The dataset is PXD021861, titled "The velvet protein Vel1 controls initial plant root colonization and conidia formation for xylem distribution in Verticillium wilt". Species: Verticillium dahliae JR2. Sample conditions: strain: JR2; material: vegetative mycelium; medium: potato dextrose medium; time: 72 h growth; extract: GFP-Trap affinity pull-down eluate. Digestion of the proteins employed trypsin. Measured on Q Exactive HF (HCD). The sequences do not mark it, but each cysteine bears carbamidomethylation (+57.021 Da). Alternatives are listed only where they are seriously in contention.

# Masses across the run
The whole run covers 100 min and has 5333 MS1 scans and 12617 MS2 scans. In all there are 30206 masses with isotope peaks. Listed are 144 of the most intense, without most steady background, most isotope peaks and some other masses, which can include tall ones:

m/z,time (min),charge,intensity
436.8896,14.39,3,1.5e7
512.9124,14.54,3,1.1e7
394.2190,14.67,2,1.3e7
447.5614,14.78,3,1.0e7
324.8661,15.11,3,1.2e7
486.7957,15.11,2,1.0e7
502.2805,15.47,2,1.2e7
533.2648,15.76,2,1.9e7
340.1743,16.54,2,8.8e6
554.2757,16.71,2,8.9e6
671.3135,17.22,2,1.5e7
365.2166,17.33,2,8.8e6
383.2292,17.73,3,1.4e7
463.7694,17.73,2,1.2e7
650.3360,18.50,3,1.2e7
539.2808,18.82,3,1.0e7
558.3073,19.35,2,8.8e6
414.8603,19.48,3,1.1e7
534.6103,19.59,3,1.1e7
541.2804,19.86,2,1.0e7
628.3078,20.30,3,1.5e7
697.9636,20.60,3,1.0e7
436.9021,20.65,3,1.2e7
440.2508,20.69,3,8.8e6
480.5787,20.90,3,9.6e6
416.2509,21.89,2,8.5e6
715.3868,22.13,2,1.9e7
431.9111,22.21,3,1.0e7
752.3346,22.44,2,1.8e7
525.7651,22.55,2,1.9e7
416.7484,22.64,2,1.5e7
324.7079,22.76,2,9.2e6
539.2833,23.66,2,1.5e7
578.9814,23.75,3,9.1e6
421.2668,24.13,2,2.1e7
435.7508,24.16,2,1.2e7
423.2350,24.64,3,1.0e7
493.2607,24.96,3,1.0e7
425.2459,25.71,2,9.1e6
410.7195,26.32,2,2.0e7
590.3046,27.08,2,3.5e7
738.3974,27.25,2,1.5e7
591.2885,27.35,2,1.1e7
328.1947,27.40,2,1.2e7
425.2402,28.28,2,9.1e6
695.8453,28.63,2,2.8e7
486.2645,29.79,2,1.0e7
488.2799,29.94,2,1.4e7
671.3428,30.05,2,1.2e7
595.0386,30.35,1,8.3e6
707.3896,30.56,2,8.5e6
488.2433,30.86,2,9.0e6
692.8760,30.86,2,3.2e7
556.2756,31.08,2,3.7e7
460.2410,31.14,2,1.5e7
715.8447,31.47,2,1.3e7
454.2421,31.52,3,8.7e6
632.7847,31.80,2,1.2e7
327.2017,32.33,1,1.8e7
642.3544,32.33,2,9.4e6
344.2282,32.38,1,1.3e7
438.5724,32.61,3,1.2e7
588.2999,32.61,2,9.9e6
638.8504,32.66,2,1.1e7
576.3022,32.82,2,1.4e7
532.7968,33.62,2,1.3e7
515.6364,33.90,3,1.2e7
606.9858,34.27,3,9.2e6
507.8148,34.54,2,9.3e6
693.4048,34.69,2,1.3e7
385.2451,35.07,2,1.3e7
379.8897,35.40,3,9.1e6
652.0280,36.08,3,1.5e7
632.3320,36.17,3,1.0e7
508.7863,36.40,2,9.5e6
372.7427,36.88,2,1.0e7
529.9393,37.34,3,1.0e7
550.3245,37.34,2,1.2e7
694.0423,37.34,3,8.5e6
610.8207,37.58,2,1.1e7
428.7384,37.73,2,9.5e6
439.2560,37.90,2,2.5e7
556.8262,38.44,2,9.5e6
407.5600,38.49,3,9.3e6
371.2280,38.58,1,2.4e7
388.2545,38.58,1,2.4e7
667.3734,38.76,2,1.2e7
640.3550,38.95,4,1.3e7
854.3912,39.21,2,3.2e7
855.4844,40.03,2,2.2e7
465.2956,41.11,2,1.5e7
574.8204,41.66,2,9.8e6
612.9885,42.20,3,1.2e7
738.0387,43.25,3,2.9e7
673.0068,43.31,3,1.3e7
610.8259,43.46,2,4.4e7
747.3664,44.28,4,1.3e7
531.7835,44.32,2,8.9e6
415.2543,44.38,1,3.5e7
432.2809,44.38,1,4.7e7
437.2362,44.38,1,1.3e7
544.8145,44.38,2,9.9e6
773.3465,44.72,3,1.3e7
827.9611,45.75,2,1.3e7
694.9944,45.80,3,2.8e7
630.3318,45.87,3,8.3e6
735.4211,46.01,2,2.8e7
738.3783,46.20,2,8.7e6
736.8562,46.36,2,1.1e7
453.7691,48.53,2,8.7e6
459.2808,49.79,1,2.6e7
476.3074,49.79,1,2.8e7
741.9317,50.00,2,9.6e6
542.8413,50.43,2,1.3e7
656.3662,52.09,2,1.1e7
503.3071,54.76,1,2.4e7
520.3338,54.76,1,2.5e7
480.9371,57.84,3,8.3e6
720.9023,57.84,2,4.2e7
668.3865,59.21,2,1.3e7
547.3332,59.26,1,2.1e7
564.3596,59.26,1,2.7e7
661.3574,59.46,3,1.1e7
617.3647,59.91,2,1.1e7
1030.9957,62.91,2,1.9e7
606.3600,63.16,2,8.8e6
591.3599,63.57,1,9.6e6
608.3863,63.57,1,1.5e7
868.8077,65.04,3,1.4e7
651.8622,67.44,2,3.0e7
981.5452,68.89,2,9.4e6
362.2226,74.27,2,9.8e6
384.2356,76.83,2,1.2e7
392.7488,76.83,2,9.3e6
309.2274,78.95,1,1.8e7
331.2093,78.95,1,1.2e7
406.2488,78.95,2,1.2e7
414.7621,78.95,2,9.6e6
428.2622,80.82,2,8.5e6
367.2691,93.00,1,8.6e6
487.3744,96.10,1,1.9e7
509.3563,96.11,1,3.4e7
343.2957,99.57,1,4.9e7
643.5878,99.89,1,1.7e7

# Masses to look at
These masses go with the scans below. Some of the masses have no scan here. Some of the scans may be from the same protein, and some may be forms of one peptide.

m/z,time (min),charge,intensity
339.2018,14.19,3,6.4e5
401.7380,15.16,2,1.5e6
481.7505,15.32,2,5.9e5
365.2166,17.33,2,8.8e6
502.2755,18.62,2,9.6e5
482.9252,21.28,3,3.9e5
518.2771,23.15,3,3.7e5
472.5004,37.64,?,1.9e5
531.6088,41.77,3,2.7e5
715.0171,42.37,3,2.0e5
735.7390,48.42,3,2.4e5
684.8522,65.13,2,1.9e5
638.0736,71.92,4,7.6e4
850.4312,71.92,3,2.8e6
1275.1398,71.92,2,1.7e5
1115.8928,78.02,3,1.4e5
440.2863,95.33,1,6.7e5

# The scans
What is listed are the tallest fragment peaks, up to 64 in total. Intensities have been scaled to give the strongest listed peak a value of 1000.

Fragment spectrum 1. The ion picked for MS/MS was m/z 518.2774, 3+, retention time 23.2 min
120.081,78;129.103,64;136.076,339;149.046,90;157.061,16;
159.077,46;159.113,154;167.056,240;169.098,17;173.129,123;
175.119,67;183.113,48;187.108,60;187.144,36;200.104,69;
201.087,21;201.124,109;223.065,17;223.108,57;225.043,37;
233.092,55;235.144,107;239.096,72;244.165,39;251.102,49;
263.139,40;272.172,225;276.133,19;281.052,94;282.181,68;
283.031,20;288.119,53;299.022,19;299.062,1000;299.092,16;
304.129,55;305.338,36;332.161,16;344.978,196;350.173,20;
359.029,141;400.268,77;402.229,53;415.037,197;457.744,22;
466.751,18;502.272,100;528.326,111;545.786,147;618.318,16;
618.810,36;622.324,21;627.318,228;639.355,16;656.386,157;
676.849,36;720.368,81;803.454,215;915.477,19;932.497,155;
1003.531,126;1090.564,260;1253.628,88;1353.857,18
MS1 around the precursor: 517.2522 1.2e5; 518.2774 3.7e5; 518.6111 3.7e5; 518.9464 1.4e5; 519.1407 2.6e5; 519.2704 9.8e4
Match: ISVYSAEFQQKPR [high]
Source protein: Probable acetate kinase (BJF96_g2322, A0AA45APY3)
Fragment assignments:
120.081: F immonium
136.076: Y immonium
159.077: int(SA)
159.113: int(SV-CO)
169.098: int(SV-H2O)
173.129: a2
175.119: y1
183.113: b2-H2O
187.108: int(SV)
201.087: int(AE)
201.124: b2
223.108: int(YS-CO)
233.092: int(YS-H2O)
235.144: int(VY-CO)
251.102: int(YS)
263.139: int(VY)
272.172: y2
276.133: int(FQ)
282.181: b3-H2O
288.119: int(SAE)
332.161: int(SVY-H2O)
350.173: int(SVY)
400.268: y3
402.229: y6²⁺
457.744: y7-H2O²⁺
466.751: y7²⁺
502.272: y8²⁺
528.326: y4
545.786: y9²⁺
618.318: y10-H2O²⁺
618.810: y10-NH3²⁺
627.318: y10²⁺
639.355: y5-NH3
656.386: y5
676.849: y11²⁺
720.368: y12²⁺
803.454: y6
915.477: y7-NH3
932.497: y7
1003.531: y8
1090.564: y9
1253.628: y10

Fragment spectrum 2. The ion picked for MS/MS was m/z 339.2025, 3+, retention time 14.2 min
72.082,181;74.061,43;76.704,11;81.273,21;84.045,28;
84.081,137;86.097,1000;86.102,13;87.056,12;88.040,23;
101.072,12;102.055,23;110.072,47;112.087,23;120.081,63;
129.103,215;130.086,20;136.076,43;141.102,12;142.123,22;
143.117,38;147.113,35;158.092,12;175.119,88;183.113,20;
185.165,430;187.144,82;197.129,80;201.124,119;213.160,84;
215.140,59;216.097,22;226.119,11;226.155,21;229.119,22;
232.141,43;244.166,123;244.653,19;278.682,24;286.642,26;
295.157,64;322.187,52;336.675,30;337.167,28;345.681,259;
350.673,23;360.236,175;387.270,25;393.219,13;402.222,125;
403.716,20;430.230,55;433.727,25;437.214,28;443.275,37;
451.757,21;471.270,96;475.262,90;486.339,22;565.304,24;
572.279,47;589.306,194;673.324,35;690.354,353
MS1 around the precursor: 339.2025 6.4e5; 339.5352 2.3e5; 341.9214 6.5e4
Match: IVITNDKGR [high]
Source protein: Hsp70-like protein (BJF96_g302, A0A2J8E5I6)
Fragment assignments:
72.082: V immonium
74.061: T immonium
84.081: K-NH3 immonium
86.097: L/I immonium
87.056: N immonium
88.040: D immonium
112.087: R-NH3 immonium
158.092: y1-NH3
175.119: y1
185.165: a2
187.144: int(IT-CO)
197.129: int(IT-H2O)
213.160: b2
215.140: int(IT)
216.097: int(TN)
232.141: y2
286.642: y5-NH3²⁺
295.157: y5²⁺
336.675: y6-H2O²⁺
337.167: y6-NH3²⁺
345.681: y6²⁺
360.236: y3
393.219: y7-H2O²⁺
402.222: y7²⁺
451.757: y8²⁺
475.262: y4
572.279: y5-NH3
589.306: y5
673.324: y6-NH3
690.354: y6

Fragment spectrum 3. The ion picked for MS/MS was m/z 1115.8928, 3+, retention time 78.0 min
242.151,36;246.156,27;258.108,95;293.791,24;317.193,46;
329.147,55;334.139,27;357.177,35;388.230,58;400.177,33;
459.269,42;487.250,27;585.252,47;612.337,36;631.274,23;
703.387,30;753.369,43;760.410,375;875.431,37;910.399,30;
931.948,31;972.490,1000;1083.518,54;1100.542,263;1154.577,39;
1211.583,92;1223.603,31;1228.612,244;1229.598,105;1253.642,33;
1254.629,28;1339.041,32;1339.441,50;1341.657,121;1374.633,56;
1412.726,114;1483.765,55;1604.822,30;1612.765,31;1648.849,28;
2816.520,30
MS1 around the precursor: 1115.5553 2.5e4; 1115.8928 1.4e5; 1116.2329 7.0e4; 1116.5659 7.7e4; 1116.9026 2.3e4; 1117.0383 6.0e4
Match: TSYPAACNALETLLVQEAALQQPDGPFAAAAR with an M+1 precursor [medium]; or TSYPAACNALETLLVQ(deam)EAALQQPDGPFAAAAR [very low]
The extra dalton could be deamidation or an isotope peak.
Source protein: glutamate-5-semialdehyde dehydrogenase (VDGE_08587, A0A366NK16)
Fragment assignments (best match):
242.151: int(LQ)
246.156: y2
258.108: int(QE)
317.193: y3
329.147: int(QEA)
334.139: b3-H2O
357.177: int(VQE)
388.230: y4
459.269: y5
703.387: y7
760.410: y8
875.431: y9
972.490: y10
1083.518: y11-NH3
1100.542: y11
1211.583: y12-NH3
1228.612: y12
1374.633: b13-H2O
1412.726: y14
1483.765: y15

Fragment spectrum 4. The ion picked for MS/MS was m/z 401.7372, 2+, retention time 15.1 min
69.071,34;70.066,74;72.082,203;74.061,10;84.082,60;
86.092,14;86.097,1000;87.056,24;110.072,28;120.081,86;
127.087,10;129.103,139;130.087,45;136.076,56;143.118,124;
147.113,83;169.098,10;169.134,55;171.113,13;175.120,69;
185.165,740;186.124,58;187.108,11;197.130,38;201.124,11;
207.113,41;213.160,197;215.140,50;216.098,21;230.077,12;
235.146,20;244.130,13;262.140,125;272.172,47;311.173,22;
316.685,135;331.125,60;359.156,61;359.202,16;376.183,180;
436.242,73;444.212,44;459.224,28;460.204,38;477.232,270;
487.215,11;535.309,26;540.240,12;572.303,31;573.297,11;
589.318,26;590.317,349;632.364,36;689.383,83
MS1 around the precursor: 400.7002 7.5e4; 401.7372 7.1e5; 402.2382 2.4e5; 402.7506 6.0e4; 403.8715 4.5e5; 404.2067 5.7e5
Against scan 2, this peptide measures about 213.13 Da lighter. Recurring here: scan 2's b2. Shifted by that mass: that scan's y3 to 147.113 (y1 here), y4 to 262.140 (y2 here), y5 to 376.183 (y3 here), y6 to 477.232 (y4 here).
Match: IVITNDK [high]
Source protein: Hsp70-like protein (BJF96_g302, A0A2J8E5I6)
Fragment assignments:
72.082: V immonium
74.061: T immonium
84.082: K-NH3 immonium
86.097: L/I immonium
87.056: N immonium
129.103: y1-H2O
130.087: y1-NH3
147.113: y1
185.165: a2
197.130: int(IT-H2O)
213.160: b2
215.140: int(IT)
216.098: int(TN)
230.077: int(ND)
244.130: y2-H2O
262.140: y2
331.125: int(TND)
359.156: y3-NH3
376.183: y3
444.212: int(ITND)
459.224: y4-H2O
460.204: y4-NH3
477.232: y4
572.303: y5-H2O
590.317: y5
689.383: y6

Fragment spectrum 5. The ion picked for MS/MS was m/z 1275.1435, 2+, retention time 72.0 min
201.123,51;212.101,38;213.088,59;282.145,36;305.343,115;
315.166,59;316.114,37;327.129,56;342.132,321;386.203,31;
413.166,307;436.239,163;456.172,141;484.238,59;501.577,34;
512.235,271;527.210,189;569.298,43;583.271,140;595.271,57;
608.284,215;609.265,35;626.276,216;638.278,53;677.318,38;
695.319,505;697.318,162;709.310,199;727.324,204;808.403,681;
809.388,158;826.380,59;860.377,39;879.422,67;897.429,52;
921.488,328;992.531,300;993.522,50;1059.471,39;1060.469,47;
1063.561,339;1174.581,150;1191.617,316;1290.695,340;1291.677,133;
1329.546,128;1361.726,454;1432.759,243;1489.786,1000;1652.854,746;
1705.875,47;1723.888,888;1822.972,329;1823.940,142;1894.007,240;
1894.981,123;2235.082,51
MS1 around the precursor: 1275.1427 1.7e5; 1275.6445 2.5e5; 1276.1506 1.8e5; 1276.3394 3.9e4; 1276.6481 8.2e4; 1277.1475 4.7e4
Match: SINPDEAVAYGAAVQAAILSGDTTSK [high]
Source protein: Hsp70-like protein (BJF96_g302, A0A2J8E5I6)
Fragment assignments:
201.123: b2
212.101: int(NP)
213.088: int(PD)
315.166: b3
316.114: int(DEA)
327.129: int(NPD)
342.132: int(PDE)
413.166: int(PDEA)
436.239: y4
456.172: int(NPDE)
512.235: int(PDEAV)
583.271: int(PDEAVA)
608.284: y6
638.278: b6-H2O
677.318: y7-H2O
695.319: y7
709.310: b7-H2O
727.324: b7
808.403: y8
879.422: b9-H2O
897.429: b9
921.488: y9
992.531: y10
1063.561: y11
1174.581: y12-NH3
1191.617: y12
1290.695: y13
1361.726: y14
1432.759: y15
1489.786: y16
1652.854: y17
1705.875: y18-H2O
1723.888: y18
1822.972: y19
1894.007: y20
2235.082: y23

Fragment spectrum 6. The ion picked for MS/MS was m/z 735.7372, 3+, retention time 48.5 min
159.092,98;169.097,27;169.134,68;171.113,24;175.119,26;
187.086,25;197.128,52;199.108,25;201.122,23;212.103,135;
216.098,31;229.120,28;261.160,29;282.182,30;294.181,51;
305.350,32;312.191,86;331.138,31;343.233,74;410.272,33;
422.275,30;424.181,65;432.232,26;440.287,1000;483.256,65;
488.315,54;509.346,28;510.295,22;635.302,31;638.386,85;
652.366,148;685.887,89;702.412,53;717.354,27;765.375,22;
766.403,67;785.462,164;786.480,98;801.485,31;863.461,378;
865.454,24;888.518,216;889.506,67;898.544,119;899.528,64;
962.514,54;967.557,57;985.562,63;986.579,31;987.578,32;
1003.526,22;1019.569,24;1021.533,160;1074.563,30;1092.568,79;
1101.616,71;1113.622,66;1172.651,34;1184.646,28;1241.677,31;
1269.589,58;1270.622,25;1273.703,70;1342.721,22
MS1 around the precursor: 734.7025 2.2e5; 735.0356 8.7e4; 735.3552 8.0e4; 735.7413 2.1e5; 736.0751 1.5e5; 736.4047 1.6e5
Match: KPAIVEFLSQAGTPNPDPPVK [high]
Source protein: protein disulfide-isomerase (BJF96_g9513, A0A2J8DXY0)
Fragment assignments:
169.097: int(PA)
171.113: int(TP-CO)
197.128: b4-NH3²⁺
199.108: int(TP)
201.122: int(LS)
212.103: int(PN)
216.098: int(SQ)
229.120: int(VE)
261.160: int(FL)
282.182: int(PAI)
294.181: int(PPV)
343.233: y3
410.272: b4
422.275: y4-H2O
424.181: int(PNPD)
432.232: y8²⁺
440.287: y4
509.346: b5
510.295: int(PAIVE)
638.386: b6
652.366: y6
766.403: y7
785.462: b7
863.461: y8
898.544: b8
967.557: b9-H2O
985.562: b9
1003.526: y10-H2O
1021.533: y10
1074.563: y11-H2O
1092.568: y11
1113.622: b10
1184.646: b11
1241.677: b12
1342.721: b13

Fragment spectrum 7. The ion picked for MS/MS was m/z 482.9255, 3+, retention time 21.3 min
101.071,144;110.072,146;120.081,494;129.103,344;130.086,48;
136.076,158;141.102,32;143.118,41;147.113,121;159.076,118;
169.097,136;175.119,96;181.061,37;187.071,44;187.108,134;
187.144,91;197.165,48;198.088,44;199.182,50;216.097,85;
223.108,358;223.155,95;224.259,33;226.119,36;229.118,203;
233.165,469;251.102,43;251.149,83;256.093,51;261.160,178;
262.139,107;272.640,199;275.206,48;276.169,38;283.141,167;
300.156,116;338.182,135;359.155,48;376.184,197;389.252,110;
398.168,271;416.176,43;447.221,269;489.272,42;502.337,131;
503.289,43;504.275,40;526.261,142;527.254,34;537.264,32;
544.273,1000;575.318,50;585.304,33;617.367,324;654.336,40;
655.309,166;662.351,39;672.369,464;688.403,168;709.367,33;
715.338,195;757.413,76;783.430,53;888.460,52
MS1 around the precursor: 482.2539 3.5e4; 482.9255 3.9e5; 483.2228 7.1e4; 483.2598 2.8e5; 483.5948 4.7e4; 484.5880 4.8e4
Match: KFIIDASQPANDK [high]
Source protein: 60S ribosomal protein L22 (BJF96_g2677, A0A2J8CB22)
Fragment assignments:
101.071: Q immonium
120.081: F immonium
129.103: y1-H2O
130.086: y1-NH3
141.102: int(PA-CO)
147.113: y1
159.076: int(AS)
169.097: int(PA)
187.071: int(DA)
198.088: int(SQ-H2O)
216.097: int(SQ)
226.119: int(QP)
229.118: int(ID)
233.165: int(FI-CO)
261.160: int(FI)
262.139: y2
272.640: y5²⁺
276.169: b2
283.141: int(PAN)
300.156: int(IDA)
359.155: y3-NH3
376.184: y3
389.252: b3
398.168: int(PAND)
447.221: y4
489.272: int(FIID)
502.337: b4
526.261: y5-H2O
527.254: y5-NH3
544.273: y5
617.367: b5
655.309: y6-NH3
688.403: b6
757.413: b7-H2O

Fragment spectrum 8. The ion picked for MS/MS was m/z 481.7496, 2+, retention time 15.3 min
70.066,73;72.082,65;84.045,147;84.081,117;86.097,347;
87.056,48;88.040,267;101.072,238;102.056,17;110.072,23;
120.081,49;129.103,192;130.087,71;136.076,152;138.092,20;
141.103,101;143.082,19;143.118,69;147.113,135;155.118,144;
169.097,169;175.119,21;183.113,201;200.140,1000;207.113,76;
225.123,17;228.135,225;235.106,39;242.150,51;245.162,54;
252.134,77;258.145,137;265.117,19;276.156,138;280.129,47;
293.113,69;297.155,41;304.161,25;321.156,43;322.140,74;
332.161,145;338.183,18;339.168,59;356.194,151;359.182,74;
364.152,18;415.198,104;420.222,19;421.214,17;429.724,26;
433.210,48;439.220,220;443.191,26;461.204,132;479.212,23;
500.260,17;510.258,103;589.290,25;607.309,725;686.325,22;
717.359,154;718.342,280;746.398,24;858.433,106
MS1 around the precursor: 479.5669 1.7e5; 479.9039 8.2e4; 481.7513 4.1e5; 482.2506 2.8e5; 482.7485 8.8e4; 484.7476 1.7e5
Match: NLQPAYEK [high]
Source protein: protein disulfide-isomerase (BJF96_g9513, A0A2J8DXY0)
Fragment assignments:
70.066: P immonium
84.045: E-H2O immonium
84.081: K-NH3 immonium
86.097: L/I immonium
87.056: a1
101.072: Q immonium
102.056: E immonium
129.103: y1-H2O
130.087: y1-NH3
136.076: Y immonium
141.103: int(PA-CO)
147.113: y1
169.097: int(PA)
200.140: a2
207.113: int(AY-CO)
228.135: b2
235.106: int(AY)
242.150: int(LQ)
258.145: y2-H2O
265.117: int(YE-CO)
276.156: y2
293.113: int(YE)
297.155: int(QPA)
304.161: y5²⁺
332.161: int(PAY)
338.183: b3-H2O
339.168: b3-NH3
356.194: b3
359.182: y6-H2O²⁺
364.152: int(AYE)
421.214: y3-H2O
439.220: y3
461.204: int(PAYE)
510.258: y4
607.309: y5
717.359: y6-H2O
718.342: y6-NH3

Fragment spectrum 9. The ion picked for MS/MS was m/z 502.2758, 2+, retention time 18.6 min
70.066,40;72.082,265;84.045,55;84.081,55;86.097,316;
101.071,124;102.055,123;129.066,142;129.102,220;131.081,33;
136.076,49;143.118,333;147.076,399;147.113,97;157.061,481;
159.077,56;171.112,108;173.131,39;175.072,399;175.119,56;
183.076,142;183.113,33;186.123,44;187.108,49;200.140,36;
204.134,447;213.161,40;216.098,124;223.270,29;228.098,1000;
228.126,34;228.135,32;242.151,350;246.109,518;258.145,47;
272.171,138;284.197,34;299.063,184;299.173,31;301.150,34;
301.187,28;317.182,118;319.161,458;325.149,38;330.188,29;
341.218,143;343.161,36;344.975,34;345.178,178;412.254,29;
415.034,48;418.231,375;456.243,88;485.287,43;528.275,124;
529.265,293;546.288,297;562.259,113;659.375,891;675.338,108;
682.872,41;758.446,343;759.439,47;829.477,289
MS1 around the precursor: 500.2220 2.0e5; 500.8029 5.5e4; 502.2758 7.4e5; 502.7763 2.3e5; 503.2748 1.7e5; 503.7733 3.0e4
Match: SSAVLQVDGK [high]
Source protein: protein disulfide-isomerase (BJF96_g9513, A0A2J8DXY0)
Fragment assignments:
72.082: V immonium
84.045: Q-NH3 immonium
84.081: K-NH3 immonium
86.097: L/I immonium
101.071: Q immonium
129.102: y1-H2O
131.081: int(SA-CO)
143.118: int(AV-CO)
147.076: a2
147.113: y1
157.061: b2-H2O
159.077: int(SA)
171.112: int(AV)
175.072: b2
186.123: y2-H2O
187.108: y2-NH3
200.140: int(QV-CO)
204.134: y2
213.161: int(VL)
228.098: b3-H2O
228.135: int(QV)
242.151: int(LQ)
246.109: b3
258.145: int(SAV)
284.197: int(AVL)
301.150: y3-H2O
317.182: a4
319.161: y3
330.188: y6²⁺
341.218: int(VLQ)
343.161: int(QVD)
345.178: b4
412.254: int(AVLQ)
418.231: y4
456.243: int(LQVD)
528.275: y5-H2O
529.265: y5-NH3
546.288: y5
659.375: y6
758.446: y7
829.477: y8

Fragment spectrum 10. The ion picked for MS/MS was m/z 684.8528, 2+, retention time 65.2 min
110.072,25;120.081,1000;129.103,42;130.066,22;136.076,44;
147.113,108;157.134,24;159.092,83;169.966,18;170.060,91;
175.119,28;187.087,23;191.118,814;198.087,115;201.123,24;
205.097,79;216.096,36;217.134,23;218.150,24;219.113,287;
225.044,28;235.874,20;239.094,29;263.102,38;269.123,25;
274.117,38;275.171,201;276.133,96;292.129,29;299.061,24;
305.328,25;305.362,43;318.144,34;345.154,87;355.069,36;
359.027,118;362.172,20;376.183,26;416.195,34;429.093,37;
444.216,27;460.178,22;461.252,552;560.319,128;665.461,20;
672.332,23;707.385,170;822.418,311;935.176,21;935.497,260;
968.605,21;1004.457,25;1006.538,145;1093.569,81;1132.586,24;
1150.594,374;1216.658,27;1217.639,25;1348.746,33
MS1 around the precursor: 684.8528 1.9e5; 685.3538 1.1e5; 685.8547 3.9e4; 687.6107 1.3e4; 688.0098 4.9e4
Match: AFGSALDFVWGAK [high]
Source protein: Coatomer subunit beta' (BJF96_g3590, A0A2J8CRP9)
Fragment assignments:
120.081: F immonium
129.103: y1-H2O
147.113: y1
159.092: W immonium
191.118: a2
198.087: int(GSA-H2O)
201.123: y2-NH3
205.097: int(FG)
216.096: int(GSA)
218.150: y2
219.113: b2
263.102: int(DF)
274.117: int(FGS-H2O)
275.171: y3
276.133: b3
292.129: int(FGS)
345.154: b4-H2O
362.172: int(DFV)
416.195: b5-H2O
461.252: y4
560.319: y5
707.385: y6
822.418: y7
935.497: y8
1006.538: y9
1093.569: y10
1132.586: y11-H2O
1150.594: y11

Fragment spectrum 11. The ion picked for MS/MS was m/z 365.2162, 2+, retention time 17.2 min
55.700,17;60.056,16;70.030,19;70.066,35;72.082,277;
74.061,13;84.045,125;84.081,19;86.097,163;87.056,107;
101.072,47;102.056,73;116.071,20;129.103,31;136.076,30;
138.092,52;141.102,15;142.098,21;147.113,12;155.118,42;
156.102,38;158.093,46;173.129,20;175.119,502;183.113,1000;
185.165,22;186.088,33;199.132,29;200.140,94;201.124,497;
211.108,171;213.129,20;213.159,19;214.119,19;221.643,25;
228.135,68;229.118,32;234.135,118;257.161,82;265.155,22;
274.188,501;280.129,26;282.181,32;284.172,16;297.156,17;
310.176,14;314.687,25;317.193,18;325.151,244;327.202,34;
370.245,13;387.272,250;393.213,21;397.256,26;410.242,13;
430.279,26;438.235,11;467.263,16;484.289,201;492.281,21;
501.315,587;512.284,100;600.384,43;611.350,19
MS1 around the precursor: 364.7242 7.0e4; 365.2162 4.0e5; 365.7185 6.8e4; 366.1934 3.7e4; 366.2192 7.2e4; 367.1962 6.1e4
Match: DIGGIVR [low]
Source protein: Transposase (G8GKN4), if the peptide is right
Fragment assignments:
72.082: V immonium
86.097: L/I immonium
158.093: y1-NH3
175.119: y1
185.165: int(IV-CO)
201.124: a2
211.108: b2-H2O
213.159: int(IV)
228.135: int(IGG)
229.118: b2
257.161: y2-NH3
274.188: y2
325.151: b4-H2O
327.202: int(GGIV)
370.245: y3-NH3
387.272: y3
438.235: b5-H2O
484.289: y5-NH3
501.315: y5

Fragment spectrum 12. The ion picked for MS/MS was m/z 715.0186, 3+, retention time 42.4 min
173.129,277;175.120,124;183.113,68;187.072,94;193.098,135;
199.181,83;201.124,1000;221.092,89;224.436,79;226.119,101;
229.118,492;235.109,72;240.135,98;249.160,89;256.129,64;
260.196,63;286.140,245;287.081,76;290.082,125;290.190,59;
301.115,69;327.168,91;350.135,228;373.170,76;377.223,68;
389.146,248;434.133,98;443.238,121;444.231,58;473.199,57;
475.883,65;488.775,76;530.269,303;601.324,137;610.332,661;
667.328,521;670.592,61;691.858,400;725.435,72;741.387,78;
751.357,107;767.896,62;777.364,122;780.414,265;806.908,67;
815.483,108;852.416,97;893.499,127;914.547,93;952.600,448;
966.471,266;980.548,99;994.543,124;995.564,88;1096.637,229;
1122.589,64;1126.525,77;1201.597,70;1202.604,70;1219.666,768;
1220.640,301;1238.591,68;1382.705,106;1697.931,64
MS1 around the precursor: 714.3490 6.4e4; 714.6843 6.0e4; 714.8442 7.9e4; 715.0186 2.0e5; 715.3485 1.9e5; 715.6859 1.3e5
Match: DLGSCEVYPQTLLHSPNGR [fairly high]
Source protein: Coatomer subunit beta' (BJF96_g3590, A0A2J8CRP9)
Fragment assignments:
175.120: y1
201.124: a2
226.119: int(PQ)
229.118: b2
286.140: b3
290.082: int(CE)
327.168: int(PQT)
373.170: b4
434.133: int(GSCE)
443.238: y4
488.775: y9-H2O²⁺
530.269: y5
601.324: y11-H2O²⁺
610.332: y11²⁺
667.328: y6
691.858: y12²⁺
741.387: y13²⁺
780.414: y7
893.499: y8
994.543: y9
1122.589: y10
1219.666: y11
1382.705: y12

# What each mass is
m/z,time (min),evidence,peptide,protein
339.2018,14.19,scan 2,IVITNDKGR,Hsp70-like protein (A0A2J8E5I6)
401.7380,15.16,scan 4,IVITNDK,Hsp70-like protein (A0A2J8E5I6)
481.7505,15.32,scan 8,NLQPAYEK,protein disulfide-isomerase (A0A2J8DXY0)
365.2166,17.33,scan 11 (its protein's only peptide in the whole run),DIGGIVR (uncertain),"Transposase (G8GKN4), if the peptide is right (rests on one peptide)"
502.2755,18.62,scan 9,SSAVLQVDGK,protein disulfide-isomerase (A0A2J8DXY0)
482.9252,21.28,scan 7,KFIIDASQPANDK,60S ribosomal protein L22 (A0A2J8CB22)
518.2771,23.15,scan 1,ISVYSAEFQQKPR,Probable acetate kinase (A0AA45APY3)
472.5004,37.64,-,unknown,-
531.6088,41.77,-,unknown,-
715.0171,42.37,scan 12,DLGSCEVYPQTLLHSPNGR,Coatomer subunit beta' (A0A2J8CRP9)
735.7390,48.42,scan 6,KPAIVEFLSQAGTPNPDPPVK,protein disulfide-isomerase (A0A2J8DXY0)
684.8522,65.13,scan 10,AFGSALDFVWGAK,Coatomer subunit beta' (A0A2J8CRP9)
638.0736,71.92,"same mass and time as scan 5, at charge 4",SINPDEAVAYGAAVQAAILSGDTTSK,Hsp70-like protein (A0A2J8E5I6)
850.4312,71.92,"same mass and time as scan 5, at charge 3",SINPDEAVAYGAAVQAAILSGDTTSK,Hsp70-like protein (A0A2J8E5I6)
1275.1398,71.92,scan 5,SINPDEAVAYGAAVQAAILSGDTTSK,Hsp70-like protein (A0A2J8E5I6)
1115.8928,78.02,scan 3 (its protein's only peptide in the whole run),TSYPAACNALETLLVQEAALQQPDGPFAAAAR with an M+1 precursor (uncertain),glutamate-5-semialdehyde dehydrogenase (A0A366NK16) (rests on one peptide)
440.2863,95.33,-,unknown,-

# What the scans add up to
- Scans 2, 4 and 5: 3 peptides of Hsp70-like protein (BJF96_g302, A0A2J8E5I6). These scans cover residues 363-388 and 503-511 of its 651 residues.
- Scans 6, 8 and 9: 3 peptides of protein disulfide-isomerase (BJF96_g9513, A0A2J8DXY0). These scans cover residues 28-37, 64-71 and 233-253 of its 489 residues.
- Scans 10 and 12: 2 peptides of Coatomer subunit beta' (BJF96_g3590, A0A2J8CRP9). These scans cover residues 345-363 and 385-397 of its 853 residues.